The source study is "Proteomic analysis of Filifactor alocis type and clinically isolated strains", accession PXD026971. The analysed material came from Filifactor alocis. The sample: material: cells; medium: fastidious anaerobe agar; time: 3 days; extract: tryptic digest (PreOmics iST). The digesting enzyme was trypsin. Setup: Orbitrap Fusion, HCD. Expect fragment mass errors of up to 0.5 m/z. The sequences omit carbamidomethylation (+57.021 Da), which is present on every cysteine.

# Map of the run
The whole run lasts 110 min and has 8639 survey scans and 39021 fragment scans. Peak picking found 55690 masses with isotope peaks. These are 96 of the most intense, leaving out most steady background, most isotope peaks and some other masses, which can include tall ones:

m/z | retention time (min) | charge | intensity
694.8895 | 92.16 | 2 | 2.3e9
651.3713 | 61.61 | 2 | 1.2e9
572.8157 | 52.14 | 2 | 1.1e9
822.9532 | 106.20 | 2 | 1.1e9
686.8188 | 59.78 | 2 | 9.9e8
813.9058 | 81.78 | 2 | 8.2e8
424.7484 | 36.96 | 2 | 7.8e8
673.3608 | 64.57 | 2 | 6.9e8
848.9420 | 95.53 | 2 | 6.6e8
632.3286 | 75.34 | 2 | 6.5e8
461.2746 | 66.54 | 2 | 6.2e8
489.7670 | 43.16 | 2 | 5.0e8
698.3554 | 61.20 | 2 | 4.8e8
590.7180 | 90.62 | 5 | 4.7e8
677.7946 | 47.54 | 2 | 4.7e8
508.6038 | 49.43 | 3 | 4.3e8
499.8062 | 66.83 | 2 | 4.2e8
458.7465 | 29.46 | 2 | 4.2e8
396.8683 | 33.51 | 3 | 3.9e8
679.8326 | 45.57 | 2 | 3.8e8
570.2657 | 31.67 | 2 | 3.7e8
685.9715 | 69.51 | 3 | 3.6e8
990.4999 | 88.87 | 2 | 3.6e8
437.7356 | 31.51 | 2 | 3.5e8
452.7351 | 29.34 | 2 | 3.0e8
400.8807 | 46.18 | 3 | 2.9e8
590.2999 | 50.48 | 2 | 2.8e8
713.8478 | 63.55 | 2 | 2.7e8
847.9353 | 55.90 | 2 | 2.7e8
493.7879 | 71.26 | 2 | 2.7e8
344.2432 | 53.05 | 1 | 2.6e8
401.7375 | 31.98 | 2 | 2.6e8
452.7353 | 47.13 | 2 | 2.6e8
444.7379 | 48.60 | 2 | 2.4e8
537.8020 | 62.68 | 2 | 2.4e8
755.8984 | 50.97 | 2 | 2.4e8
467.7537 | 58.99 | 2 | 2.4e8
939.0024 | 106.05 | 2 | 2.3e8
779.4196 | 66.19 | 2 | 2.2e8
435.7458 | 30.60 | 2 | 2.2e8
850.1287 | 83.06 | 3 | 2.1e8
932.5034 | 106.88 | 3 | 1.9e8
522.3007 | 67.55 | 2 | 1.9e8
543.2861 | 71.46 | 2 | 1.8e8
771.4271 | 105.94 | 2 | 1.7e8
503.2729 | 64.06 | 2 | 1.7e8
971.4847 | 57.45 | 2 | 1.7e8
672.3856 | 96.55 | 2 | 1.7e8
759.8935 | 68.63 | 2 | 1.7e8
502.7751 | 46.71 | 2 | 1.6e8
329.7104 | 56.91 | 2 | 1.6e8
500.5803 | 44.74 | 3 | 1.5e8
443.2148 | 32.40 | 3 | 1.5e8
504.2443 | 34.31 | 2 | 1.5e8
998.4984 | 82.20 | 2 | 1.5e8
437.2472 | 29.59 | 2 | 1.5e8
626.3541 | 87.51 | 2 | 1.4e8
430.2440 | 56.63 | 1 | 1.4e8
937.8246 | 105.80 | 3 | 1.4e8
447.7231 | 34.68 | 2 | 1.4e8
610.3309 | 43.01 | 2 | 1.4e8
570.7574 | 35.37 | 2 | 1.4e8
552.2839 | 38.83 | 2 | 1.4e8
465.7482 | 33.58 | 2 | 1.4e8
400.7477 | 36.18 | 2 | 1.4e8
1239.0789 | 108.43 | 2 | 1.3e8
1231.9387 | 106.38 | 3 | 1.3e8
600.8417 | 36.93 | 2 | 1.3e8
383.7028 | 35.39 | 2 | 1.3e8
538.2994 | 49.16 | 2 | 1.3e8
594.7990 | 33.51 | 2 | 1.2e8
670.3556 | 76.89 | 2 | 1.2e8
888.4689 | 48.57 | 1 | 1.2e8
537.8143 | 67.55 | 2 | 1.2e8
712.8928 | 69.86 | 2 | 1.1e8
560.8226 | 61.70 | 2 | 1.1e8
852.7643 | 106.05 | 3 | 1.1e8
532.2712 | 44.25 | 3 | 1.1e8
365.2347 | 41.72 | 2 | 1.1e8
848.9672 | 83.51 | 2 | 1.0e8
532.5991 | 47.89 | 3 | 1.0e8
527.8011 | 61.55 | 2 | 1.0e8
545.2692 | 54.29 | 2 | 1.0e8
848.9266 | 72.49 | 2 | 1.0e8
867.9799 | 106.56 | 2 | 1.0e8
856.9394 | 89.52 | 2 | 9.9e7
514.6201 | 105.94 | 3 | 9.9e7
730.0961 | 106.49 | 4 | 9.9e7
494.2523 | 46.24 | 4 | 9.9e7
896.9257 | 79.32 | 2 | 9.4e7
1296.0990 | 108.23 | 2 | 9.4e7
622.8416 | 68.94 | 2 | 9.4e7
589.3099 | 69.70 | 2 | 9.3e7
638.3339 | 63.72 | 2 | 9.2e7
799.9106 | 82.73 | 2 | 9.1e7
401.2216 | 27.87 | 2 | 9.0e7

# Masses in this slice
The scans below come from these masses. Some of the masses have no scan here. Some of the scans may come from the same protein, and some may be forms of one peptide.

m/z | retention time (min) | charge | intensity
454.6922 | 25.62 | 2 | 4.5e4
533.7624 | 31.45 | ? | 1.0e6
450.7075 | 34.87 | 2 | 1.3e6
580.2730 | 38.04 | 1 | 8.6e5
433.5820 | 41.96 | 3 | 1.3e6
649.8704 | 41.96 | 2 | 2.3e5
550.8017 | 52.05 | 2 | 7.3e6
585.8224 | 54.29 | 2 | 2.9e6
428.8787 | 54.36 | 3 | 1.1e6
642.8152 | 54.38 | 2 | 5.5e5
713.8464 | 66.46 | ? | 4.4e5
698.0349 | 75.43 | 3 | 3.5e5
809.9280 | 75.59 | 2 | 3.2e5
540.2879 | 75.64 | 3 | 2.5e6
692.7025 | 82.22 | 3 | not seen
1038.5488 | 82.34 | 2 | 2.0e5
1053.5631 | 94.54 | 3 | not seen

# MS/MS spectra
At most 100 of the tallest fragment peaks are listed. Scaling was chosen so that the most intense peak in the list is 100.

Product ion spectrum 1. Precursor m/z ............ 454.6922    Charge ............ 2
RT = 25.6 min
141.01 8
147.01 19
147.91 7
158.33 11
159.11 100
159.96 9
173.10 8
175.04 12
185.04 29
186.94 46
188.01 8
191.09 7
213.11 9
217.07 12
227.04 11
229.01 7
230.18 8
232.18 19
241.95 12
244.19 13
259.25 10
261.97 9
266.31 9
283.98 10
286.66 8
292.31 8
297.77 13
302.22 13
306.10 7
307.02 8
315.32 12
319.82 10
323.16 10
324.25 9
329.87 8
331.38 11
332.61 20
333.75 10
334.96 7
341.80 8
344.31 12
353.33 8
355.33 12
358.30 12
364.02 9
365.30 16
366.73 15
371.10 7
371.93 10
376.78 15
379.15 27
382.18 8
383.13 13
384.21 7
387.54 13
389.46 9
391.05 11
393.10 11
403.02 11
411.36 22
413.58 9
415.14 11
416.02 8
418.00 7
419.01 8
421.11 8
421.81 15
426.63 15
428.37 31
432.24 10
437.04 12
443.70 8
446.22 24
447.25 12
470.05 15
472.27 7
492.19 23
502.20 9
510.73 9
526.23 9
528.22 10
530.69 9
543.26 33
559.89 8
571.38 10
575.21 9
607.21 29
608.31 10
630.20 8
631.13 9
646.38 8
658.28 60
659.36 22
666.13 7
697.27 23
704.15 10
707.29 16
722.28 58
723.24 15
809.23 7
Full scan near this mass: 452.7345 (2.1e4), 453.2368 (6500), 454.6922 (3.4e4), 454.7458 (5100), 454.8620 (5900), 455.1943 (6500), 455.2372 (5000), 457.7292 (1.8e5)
Leading candidate: DADDLM[+15.9949]GR (0.99)
Protein: Inosine-5'-monophosphate dehydrogenase (guaB, D6GQT6)
Ion assignments:
159.11: a2
175.04: y1
186.94: b2
232.18: y2
283.98: b3-18
379.15: y3
492.19: y4
607.21: y5
608.31: y5 iso1
722.28: y6
723.24: y6 iso1

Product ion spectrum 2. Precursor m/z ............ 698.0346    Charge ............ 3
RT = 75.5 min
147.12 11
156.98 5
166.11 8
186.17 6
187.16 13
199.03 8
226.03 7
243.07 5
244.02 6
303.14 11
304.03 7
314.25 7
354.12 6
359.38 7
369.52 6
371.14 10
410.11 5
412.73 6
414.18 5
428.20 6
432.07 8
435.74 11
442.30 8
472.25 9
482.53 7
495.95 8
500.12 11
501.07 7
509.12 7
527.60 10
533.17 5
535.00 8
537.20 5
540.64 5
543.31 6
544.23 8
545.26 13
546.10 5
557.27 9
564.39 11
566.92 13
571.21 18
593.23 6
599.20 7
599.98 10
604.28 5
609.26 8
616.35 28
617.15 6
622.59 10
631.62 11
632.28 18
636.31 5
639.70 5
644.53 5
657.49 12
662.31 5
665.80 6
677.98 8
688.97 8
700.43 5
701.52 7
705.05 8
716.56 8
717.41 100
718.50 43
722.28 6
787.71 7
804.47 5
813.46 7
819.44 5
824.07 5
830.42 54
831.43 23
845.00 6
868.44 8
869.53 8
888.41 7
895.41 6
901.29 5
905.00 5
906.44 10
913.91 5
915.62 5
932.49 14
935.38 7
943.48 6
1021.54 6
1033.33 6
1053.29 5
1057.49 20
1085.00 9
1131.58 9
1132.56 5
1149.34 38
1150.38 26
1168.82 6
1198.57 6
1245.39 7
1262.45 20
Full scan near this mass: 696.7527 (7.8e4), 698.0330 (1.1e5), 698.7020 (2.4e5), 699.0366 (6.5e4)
Leading candidate: KIEEAM[+15.9949]TSENLITALEGVK (0.99)
Protein: Inosine-5'-monophosphate dehydrogenase (guaB, D6GQT6)
Ion assignments:
147.12: y1
303.14: y3
354.12: b3-17
371.14: b3
414.18: y4-18
432.07: y4
472.25: y9^2+ or a4
500.12: b4
545.26: y5
546.10: y5 iso1
571.21: b5
616.35: y6
632.28: b11^2+
717.41: y7
718.50: y7 iso1
813.46: y8-17
819.44: b7
830.42: y8
831.43: y8 iso1
888.41: b8-18
895.41: b16^2+
906.44: b8
943.48: y9
1057.49: y10
1149.34: b10
1150.38: b10 iso1
1262.45: b11

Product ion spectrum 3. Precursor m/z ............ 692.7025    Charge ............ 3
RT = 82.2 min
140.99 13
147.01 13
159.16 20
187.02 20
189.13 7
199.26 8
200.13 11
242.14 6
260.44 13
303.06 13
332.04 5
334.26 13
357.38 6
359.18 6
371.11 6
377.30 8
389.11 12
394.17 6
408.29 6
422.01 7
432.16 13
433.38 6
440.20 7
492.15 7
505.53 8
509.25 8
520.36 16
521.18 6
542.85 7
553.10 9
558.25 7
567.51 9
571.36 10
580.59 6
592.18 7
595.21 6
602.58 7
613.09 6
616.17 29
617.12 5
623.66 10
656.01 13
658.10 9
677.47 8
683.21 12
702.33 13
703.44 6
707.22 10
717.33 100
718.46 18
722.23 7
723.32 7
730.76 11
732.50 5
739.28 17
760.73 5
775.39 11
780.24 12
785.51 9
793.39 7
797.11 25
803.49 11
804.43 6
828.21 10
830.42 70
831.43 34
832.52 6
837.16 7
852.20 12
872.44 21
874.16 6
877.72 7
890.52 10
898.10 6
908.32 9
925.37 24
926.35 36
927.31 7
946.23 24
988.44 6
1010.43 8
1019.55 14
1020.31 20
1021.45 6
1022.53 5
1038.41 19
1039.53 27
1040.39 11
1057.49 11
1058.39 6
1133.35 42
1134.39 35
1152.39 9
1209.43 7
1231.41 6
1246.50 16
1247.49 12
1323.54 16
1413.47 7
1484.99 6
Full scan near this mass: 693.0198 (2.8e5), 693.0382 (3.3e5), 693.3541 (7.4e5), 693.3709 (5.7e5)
Against scan 2, this peptide measures about 16.00 Da lighter. Recurring here: scan 2's b5, y1, y3, y4, y6, y7, y8 and y10. Shifted by that mass: that scan's b7 to 803.49, b8 to 890.52, b10 to 1133.35, b11 to 1246.50.
Leading candidate: KIEEAMTSENLITALEGVK (0.99)
Protein: Inosine-5'-monophosphate dehydrogenase (guaB, D6GQT6)
Ion assignments:
147.01: y1
242.14: b2
303.06: y3
359.18: y7^2+
371.11: b3
432.16: y4
520.36: y10-18^2+
558.25: b10-18^2+
567.51: b10^2+
571.36: b5
616.17: y6
617.12: y6 iso1
623.66: b11^2+
702.33: b6
703.44: b6 iso1
717.33: y7
718.46: y7 iso1
730.76: b13^2+
775.39: a7
803.49: b7
804.43: b7 iso1
830.42: y8
831.43: y8 iso1
872.44: b8-18
890.52: b8
1019.55: b9
1057.49: y10
1058.39: y10 iso1
1133.35: b10
1134.39: b10 iso1
1246.50: b11
1247.49: b11 iso1

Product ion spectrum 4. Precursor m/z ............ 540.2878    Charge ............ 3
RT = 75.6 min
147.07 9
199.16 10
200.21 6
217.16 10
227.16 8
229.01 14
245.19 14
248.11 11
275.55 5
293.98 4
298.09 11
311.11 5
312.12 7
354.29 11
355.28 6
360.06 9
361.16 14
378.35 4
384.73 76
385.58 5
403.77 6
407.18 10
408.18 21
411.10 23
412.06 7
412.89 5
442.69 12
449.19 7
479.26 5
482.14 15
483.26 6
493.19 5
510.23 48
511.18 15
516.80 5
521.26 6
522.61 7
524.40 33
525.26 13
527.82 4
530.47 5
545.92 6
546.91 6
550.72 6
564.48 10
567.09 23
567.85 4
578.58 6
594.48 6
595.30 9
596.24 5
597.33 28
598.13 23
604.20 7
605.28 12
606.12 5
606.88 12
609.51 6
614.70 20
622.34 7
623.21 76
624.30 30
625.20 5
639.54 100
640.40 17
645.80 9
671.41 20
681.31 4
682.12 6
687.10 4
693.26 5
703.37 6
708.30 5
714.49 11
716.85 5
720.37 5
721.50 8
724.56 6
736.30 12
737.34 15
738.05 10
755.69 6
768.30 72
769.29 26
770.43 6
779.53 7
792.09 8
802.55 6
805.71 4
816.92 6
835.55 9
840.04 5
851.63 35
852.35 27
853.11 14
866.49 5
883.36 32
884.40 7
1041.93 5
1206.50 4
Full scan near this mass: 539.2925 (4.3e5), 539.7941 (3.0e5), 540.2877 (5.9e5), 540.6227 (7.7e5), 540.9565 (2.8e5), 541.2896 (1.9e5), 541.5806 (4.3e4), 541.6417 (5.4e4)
Leading candidate: SEHGVIIDPFYLTK (0.99)
Protein: Inosine-5'-monophosphate dehydrogenase (guaB, D6GQT6)
Ion assignments:
147.07: y1
199.16: b2-18
217.16: b2
248.11: y2
361.16: y3
384.73: y6^2+
411.10: b4
412.06: b4 iso1
442.69: y7^2+
482.14: a5
510.23: b5
511.18: b5 iso1
524.40: y4
525.26: y4 iso1
595.30: a6
605.28: b6-18 or y10^2+
623.21: b6
624.30: b6 iso1
671.41: y5
736.30: b7
737.34: b13^2+
768.30: y6
769.29: y6 iso1
851.63: b8
883.36: y7
884.40: y7 iso1

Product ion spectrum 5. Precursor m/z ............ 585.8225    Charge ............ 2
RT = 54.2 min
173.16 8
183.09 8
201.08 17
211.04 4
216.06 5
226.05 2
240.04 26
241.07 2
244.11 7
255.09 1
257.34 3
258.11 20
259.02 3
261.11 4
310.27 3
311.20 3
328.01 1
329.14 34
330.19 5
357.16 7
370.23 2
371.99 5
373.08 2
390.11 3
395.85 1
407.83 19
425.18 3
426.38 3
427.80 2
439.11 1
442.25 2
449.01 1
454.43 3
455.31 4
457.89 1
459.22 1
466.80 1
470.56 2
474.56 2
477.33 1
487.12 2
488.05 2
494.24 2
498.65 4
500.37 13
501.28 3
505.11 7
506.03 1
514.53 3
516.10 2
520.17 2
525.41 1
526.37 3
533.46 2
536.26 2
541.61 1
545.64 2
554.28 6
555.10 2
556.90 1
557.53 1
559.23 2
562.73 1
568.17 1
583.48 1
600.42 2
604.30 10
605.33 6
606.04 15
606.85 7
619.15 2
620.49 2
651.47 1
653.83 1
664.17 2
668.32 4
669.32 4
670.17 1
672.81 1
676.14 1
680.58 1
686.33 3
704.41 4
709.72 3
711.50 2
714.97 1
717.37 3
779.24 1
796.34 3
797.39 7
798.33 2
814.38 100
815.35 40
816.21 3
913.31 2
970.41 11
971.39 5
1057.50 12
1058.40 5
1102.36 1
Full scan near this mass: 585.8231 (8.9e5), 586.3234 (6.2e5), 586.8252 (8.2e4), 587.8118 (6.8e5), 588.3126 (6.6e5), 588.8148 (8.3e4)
Leading candidate: ISGVPIVDENK (0.99)
Protein: Inosine-5'-monophosphate dehydrogenase (guaB, D6GQT6)
Ion assignments:
173.16: a2
183.09: b2-18
201.08: b2
240.04: b3-18
244.11: y2-17
258.11: b3
261.11: y2
329.14: a4
357.16: b4
390.11: y3
407.83: y7^2+
487.12: y4-18
505.11: y4
506.03: y4 iso1
604.30: y5
717.37: y6
796.34: y7-18
797.39: y7-17
798.33: y7-17 iso1
814.38: y7
815.35: y7 iso1
970.41: y9
971.39: y9 iso1
1057.50: y10
1058.40: y10 iso1

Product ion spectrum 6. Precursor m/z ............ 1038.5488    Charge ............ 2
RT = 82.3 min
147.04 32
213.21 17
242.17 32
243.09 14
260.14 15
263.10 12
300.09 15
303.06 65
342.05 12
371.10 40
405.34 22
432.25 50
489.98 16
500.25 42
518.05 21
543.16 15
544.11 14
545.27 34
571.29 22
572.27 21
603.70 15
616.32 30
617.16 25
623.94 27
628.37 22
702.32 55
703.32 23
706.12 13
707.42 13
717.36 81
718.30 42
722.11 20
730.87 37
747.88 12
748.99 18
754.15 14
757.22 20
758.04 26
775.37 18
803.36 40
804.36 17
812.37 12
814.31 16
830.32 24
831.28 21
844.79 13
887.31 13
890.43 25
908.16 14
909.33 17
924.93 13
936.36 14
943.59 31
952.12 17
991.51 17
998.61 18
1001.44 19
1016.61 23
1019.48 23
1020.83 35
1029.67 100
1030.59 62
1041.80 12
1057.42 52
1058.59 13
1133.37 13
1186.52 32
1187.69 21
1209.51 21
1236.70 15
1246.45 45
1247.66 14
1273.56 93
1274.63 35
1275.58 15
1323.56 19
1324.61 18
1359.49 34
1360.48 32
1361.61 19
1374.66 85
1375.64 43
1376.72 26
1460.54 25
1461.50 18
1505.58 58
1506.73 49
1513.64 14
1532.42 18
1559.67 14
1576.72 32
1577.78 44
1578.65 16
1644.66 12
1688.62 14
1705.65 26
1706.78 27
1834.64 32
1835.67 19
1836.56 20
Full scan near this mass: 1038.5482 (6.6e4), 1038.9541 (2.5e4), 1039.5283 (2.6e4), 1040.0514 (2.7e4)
Same neutral mass as scan 3, at another charge and at about the same time. Recurring here: scan 3's b13^2+, y1, y3, y4, y6, y7, y8 and y10.
Leading candidate: KIEEAMTSENLITALEGVK (0.99)
Protein: Inosine-5'-monophosphate dehydrogenase (guaB, D6GQT6)
Ion assignments:
147.04: y1
242.17: b2
303.06: y3
371.10: b3
432.25: y4
500.25: b4
543.16: a5
545.27: y5
571.29: b5
616.32: y6
623.94: b11^2+
702.32: b6
703.32: b6 iso1
717.36: y7
718.30: y7 iso1
730.87: b13^2+
775.37: a7
803.36: b7
804.36: b7 iso1
812.37: y8-18
830.32: y8
890.43: b8
943.59: y9
1001.44: b9-18
1019.48: b9
1029.67: prec-18^2+
1057.42: y10
1058.59: y10 iso1
1133.37: b10
1186.52: y11
1187.69: y11 iso1
1246.45: b11
1273.56: y12
1274.63: y12 iso1
1359.49: b12
1360.48: b12 iso1
1374.66: y13
1375.64: y13 iso1
1460.54: b13
1461.50: b13 iso1
1505.58: y14
1506.73: y14 iso1
1513.64: b14-18
1559.67: y15-17
1576.72: y15
1644.66: b15
1705.65: y16
1706.78: y16 iso1
1834.64: y17
1835.67: y17 iso1

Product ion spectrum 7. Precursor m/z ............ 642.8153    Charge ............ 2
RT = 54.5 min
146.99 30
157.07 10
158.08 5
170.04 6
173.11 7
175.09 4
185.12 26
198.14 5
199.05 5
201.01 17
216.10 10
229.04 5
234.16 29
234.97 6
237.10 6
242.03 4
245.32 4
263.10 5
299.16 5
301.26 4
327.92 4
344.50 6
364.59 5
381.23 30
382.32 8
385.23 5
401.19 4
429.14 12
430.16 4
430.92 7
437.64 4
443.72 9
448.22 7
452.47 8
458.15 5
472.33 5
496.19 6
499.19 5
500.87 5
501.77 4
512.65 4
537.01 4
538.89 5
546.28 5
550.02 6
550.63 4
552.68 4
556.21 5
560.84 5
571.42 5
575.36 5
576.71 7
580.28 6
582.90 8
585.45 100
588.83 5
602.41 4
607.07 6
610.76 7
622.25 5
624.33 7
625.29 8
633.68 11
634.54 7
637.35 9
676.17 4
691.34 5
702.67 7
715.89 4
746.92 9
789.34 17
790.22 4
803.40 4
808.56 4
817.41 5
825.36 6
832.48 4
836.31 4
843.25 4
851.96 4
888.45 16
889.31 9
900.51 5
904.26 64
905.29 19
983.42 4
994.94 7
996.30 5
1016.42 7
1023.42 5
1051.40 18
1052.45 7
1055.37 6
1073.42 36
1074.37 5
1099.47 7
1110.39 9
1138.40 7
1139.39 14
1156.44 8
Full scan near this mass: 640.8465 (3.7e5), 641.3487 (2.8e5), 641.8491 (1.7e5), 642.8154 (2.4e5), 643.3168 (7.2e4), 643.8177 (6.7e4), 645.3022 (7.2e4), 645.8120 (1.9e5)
Leading candidate: DIRFEQDFSK (0.99)
Protein: Inosine-5'-monophosphate dehydrogenase (guaB, D6GQT6)
Ion assignments:
146.99: y1
201.01: a2
216.10: y2-18
229.04: b2
234.16: y2
381.23: y3
382.32: y3 iso1
385.23: b3
496.19: y4
585.45: y9^2+
624.33: y5
633.68: prec-18^2+
789.34: b6
790.22: b6 iso1
904.26: b7
905.29: b7 iso1
1051.40: b8
1052.45: b8 iso1
1110.39: a9
1138.40: b9

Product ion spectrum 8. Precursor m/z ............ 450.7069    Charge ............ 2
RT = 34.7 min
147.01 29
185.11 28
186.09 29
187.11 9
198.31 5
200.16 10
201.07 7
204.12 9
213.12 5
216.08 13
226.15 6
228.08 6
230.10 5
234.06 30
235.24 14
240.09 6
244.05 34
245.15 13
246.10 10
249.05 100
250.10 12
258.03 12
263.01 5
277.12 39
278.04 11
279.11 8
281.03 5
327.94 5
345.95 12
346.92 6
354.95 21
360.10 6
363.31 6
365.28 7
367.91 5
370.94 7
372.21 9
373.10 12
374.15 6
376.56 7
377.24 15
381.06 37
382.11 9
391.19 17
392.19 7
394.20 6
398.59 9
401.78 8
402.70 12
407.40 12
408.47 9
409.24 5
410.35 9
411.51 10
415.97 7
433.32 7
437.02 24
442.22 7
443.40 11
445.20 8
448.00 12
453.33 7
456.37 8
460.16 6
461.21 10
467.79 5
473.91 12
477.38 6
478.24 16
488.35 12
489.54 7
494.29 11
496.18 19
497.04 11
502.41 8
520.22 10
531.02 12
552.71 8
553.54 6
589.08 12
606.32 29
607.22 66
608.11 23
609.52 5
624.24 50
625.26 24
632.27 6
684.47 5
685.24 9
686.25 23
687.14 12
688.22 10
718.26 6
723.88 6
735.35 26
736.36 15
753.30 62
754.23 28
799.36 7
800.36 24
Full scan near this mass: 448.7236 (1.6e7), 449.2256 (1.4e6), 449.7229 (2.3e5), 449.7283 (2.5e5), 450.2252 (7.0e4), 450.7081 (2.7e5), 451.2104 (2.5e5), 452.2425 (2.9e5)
Relative to scan 7, the neutral mass is about 384.22 Da lighter. The peaks in common include that scan's y1, y2, y3, y4 and y5. Shifted by that mass: that scan's b7 to 520.22 (b4 here).
Leading candidate: FEQDFSK (0.99)
Protein: Inosine-5'-monophosphate dehydrogenase (guaB, D6GQT6)
Ion assignments:
147.01: y1
216.08: y2-18
234.06: y2
249.05: a2
277.12: b2
377.24: y6^2+ or a3
381.06: y3
382.11: y3 iso1
496.18: y4
520.22: b4
607.22: y5-17
608.11: y5-17 iso1
624.24: y5
625.26: y5 iso1
753.30: y6

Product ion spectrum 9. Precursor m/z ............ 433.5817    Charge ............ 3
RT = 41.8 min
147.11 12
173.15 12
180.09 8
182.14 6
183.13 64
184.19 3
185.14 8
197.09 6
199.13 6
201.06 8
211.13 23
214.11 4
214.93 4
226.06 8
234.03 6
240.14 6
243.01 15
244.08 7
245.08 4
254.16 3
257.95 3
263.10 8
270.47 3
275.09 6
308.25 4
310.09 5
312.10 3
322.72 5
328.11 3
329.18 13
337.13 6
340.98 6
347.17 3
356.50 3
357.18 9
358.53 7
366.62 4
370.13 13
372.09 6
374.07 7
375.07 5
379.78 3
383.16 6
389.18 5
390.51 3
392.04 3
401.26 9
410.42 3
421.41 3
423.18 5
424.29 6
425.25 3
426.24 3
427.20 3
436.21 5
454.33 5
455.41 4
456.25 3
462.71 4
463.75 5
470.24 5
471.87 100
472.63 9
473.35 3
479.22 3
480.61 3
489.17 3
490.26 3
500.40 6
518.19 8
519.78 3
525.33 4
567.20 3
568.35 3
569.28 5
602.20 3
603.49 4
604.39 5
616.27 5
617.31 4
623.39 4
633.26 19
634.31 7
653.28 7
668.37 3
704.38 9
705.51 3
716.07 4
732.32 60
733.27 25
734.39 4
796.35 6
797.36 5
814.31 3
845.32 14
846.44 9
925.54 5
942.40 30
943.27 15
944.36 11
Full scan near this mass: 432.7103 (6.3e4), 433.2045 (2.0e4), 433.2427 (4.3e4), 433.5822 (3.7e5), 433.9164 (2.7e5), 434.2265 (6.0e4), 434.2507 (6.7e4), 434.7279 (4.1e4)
Against scan 5, the neutral mass is about 128.09 Da heavier. Recurring here: scan 5's b2 and b4. Shifted by that mass: scan 5's y2 to 389.18 (y3 here), y3 to 518.19 (y4 here), y4 to 633.26 (y5 here), y5 to 732.32 (y6 here), y6 to 845.32 (y7 here).
Leading candidate: ISGVPIVDENKK (0.99)
Protein: Inosine-5'-monophosphate dehydrogenase (guaB, D6GQT6)
Ion assignments:
147.11: y1
173.15: a2
183.13: b2-18
201.06: b2
329.18: a4
357.18: b4
389.18: y3
436.21: b5-18
471.87: y8^2+
518.19: y4
567.20: b6
633.26: y5
634.31: y5 iso1
732.32: y6
733.27: y6 iso1
845.32: y7
846.44: y7 iso1
942.40: y8
943.27: y8 iso1

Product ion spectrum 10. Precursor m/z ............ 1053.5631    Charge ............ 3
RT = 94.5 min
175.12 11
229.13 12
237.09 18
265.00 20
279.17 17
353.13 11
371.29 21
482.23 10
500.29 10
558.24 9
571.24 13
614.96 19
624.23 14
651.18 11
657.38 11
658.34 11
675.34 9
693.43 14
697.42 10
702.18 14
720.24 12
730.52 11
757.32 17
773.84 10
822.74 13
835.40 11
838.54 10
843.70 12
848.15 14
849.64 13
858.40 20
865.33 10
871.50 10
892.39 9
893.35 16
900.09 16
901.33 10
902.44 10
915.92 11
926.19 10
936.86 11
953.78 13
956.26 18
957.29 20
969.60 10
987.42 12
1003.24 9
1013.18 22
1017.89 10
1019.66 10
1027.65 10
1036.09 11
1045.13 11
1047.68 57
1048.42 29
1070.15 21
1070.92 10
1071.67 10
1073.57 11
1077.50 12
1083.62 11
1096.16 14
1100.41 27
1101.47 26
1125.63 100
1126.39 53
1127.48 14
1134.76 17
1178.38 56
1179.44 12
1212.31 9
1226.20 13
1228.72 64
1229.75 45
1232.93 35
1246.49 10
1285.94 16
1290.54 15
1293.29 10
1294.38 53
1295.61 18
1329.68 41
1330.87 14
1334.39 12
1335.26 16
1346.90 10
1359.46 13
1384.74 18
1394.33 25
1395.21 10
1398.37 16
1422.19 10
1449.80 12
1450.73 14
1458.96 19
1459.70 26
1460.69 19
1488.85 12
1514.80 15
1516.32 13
Leading candidate: KIEEAMTSENLITALEGVKLEEAQEILR picked at isotope +1 (0.99)
Protein: Inosine-5'-monophosphate dehydrogenase (guaB, D6GQT6)
Ion assignments:
175.12: y1
353.13: b3-18
371.29: b3
482.23: b4-18
500.29: b4
571.24: b5
658.34: y5
702.18: b6
849.64: y15^2+
858.40: y7
900.09: y16^2+
915.92: b17^2+
987.42: y8
1013.18: y18^2+
1070.15: y19^2+
1100.41: y9
1125.63: y20-18^2+
1134.76: y20^2+
1178.38: y21^2+
1228.72: y10 or y22^2+
1246.49: b11
1294.38: y23^2+
1329.68: y24^2+
1384.74: y12
1394.33: y25^2+
1458.96: y26^2+

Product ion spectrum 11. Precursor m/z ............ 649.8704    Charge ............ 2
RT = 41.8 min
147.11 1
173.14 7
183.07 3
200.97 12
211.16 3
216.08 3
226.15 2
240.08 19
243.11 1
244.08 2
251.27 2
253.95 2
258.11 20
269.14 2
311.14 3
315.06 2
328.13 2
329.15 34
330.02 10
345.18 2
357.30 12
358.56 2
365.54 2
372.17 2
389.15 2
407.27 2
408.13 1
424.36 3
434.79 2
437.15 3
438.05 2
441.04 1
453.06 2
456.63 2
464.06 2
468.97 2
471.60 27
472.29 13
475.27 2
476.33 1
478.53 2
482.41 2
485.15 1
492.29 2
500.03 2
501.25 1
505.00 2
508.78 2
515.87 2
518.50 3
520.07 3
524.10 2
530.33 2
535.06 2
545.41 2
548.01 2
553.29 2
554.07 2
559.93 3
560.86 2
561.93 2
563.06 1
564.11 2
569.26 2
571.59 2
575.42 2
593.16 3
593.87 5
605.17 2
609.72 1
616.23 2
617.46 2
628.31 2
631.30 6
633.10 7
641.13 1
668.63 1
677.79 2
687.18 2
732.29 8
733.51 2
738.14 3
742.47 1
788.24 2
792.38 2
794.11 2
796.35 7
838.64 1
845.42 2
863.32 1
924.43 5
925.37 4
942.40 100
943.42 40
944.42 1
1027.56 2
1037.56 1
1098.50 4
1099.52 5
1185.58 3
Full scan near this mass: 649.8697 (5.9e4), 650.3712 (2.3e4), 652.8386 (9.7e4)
Same neutral mass as scan 9, in a different charge state and at about the same time. Shared peaks include scan 9's b2, b4, y5, y6, y8 and y8^2+.
Leading candidate: ISGVPIVDENKK (0.99)
Protein: Inosine-5'-monophosphate dehydrogenase (guaB, D6GQT6)
Ion assignments:
173.14: a2
183.07: b2-18
200.97: b2
240.08: b3-18
258.11: b3 or y2-17
329.15: a4
357.30: b4
437.15: b5-17
471.60: y8^2+
593.16: y11^2+
633.10: y5
732.29: y6
924.43: y8-18
942.40: y8
943.42: y8 iso1
1098.50: y10
1185.58: y11

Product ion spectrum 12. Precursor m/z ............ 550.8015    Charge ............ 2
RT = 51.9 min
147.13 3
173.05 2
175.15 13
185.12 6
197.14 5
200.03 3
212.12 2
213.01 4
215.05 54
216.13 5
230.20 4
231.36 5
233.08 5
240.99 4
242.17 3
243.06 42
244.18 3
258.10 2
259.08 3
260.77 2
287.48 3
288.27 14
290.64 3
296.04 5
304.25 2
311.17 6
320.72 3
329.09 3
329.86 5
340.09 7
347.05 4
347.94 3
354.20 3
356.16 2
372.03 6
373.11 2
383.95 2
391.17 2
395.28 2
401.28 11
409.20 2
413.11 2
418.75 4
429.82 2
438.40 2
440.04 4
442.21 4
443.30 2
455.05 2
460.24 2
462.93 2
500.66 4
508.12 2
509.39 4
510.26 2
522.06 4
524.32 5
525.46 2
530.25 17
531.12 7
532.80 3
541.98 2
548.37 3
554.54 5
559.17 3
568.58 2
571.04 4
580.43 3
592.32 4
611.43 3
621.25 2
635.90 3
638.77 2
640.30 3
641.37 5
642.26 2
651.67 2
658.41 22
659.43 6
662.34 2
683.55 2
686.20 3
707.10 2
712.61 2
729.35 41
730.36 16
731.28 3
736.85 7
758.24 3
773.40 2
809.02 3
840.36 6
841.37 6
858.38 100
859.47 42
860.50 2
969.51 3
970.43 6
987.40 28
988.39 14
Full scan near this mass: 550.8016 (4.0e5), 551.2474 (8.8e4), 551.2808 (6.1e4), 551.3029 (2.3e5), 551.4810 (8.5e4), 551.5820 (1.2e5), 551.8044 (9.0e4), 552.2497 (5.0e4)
Leading candidate: LEEAQEILR (0.99)
Protein: Inosine-5'-monophosphate dehydrogenase (guaB, D6GQT6)
Ion assignments:
175.15: y1
215.05: a2
243.06: b2
288.27: y2
372.03: b3
373.11: b3 iso1
401.28: y3
530.25: y4
531.12: y4 iso1
640.30: y5-18
658.41: y5
659.43: y5 iso1
729.35: y6
730.36: y6 iso1
840.36: y7-18
858.38: y7
859.47: y7 iso1
969.51: y8-18
970.43: y8-17
987.40: y8
988.39: y8 iso1

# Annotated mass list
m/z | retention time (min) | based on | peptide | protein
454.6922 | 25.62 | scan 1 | DADDLM[+15.9949]GR | guaB
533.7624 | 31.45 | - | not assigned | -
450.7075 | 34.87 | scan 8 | FEQDFSK | guaB
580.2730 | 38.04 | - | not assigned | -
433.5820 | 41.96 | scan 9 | ISGVPIVDENKK | guaB
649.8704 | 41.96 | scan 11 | ISGVPIVDENKK | guaB
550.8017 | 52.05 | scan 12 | LEEAQEILR | guaB
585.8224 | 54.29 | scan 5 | ISGVPIVDENK | guaB
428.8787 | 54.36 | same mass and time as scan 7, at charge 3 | DIRFEQDFSK | guaB
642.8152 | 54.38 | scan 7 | DIRFEQDFSK | guaB
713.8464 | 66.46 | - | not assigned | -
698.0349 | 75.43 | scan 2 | KIEEAM[+15.9949]TSENLITALEGVK | guaB
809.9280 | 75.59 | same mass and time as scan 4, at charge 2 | SEHGVIIDPFYLTK | guaB
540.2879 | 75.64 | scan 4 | SEHGVIIDPFYLTK | guaB
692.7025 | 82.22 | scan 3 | KIEEAMTSENLITALEGVK | guaB
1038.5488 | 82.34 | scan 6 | KIEEAMTSENLITALEGVK | guaB
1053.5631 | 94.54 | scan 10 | KIEEAMTSENLITALEGVKLEEAQEILR picked at isotope +1 | guaB

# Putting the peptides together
- Scans 1, 2, 3, 4, 5, 6, 7, 8, 9, 10, 11 and 12: 9 peptides of Inosine-5'-monophosphate dehydrogenase (guaB, D6GQT6). These scans cover residues 89-102, 108-115, 118-129 and 138-175 of its 487 residues.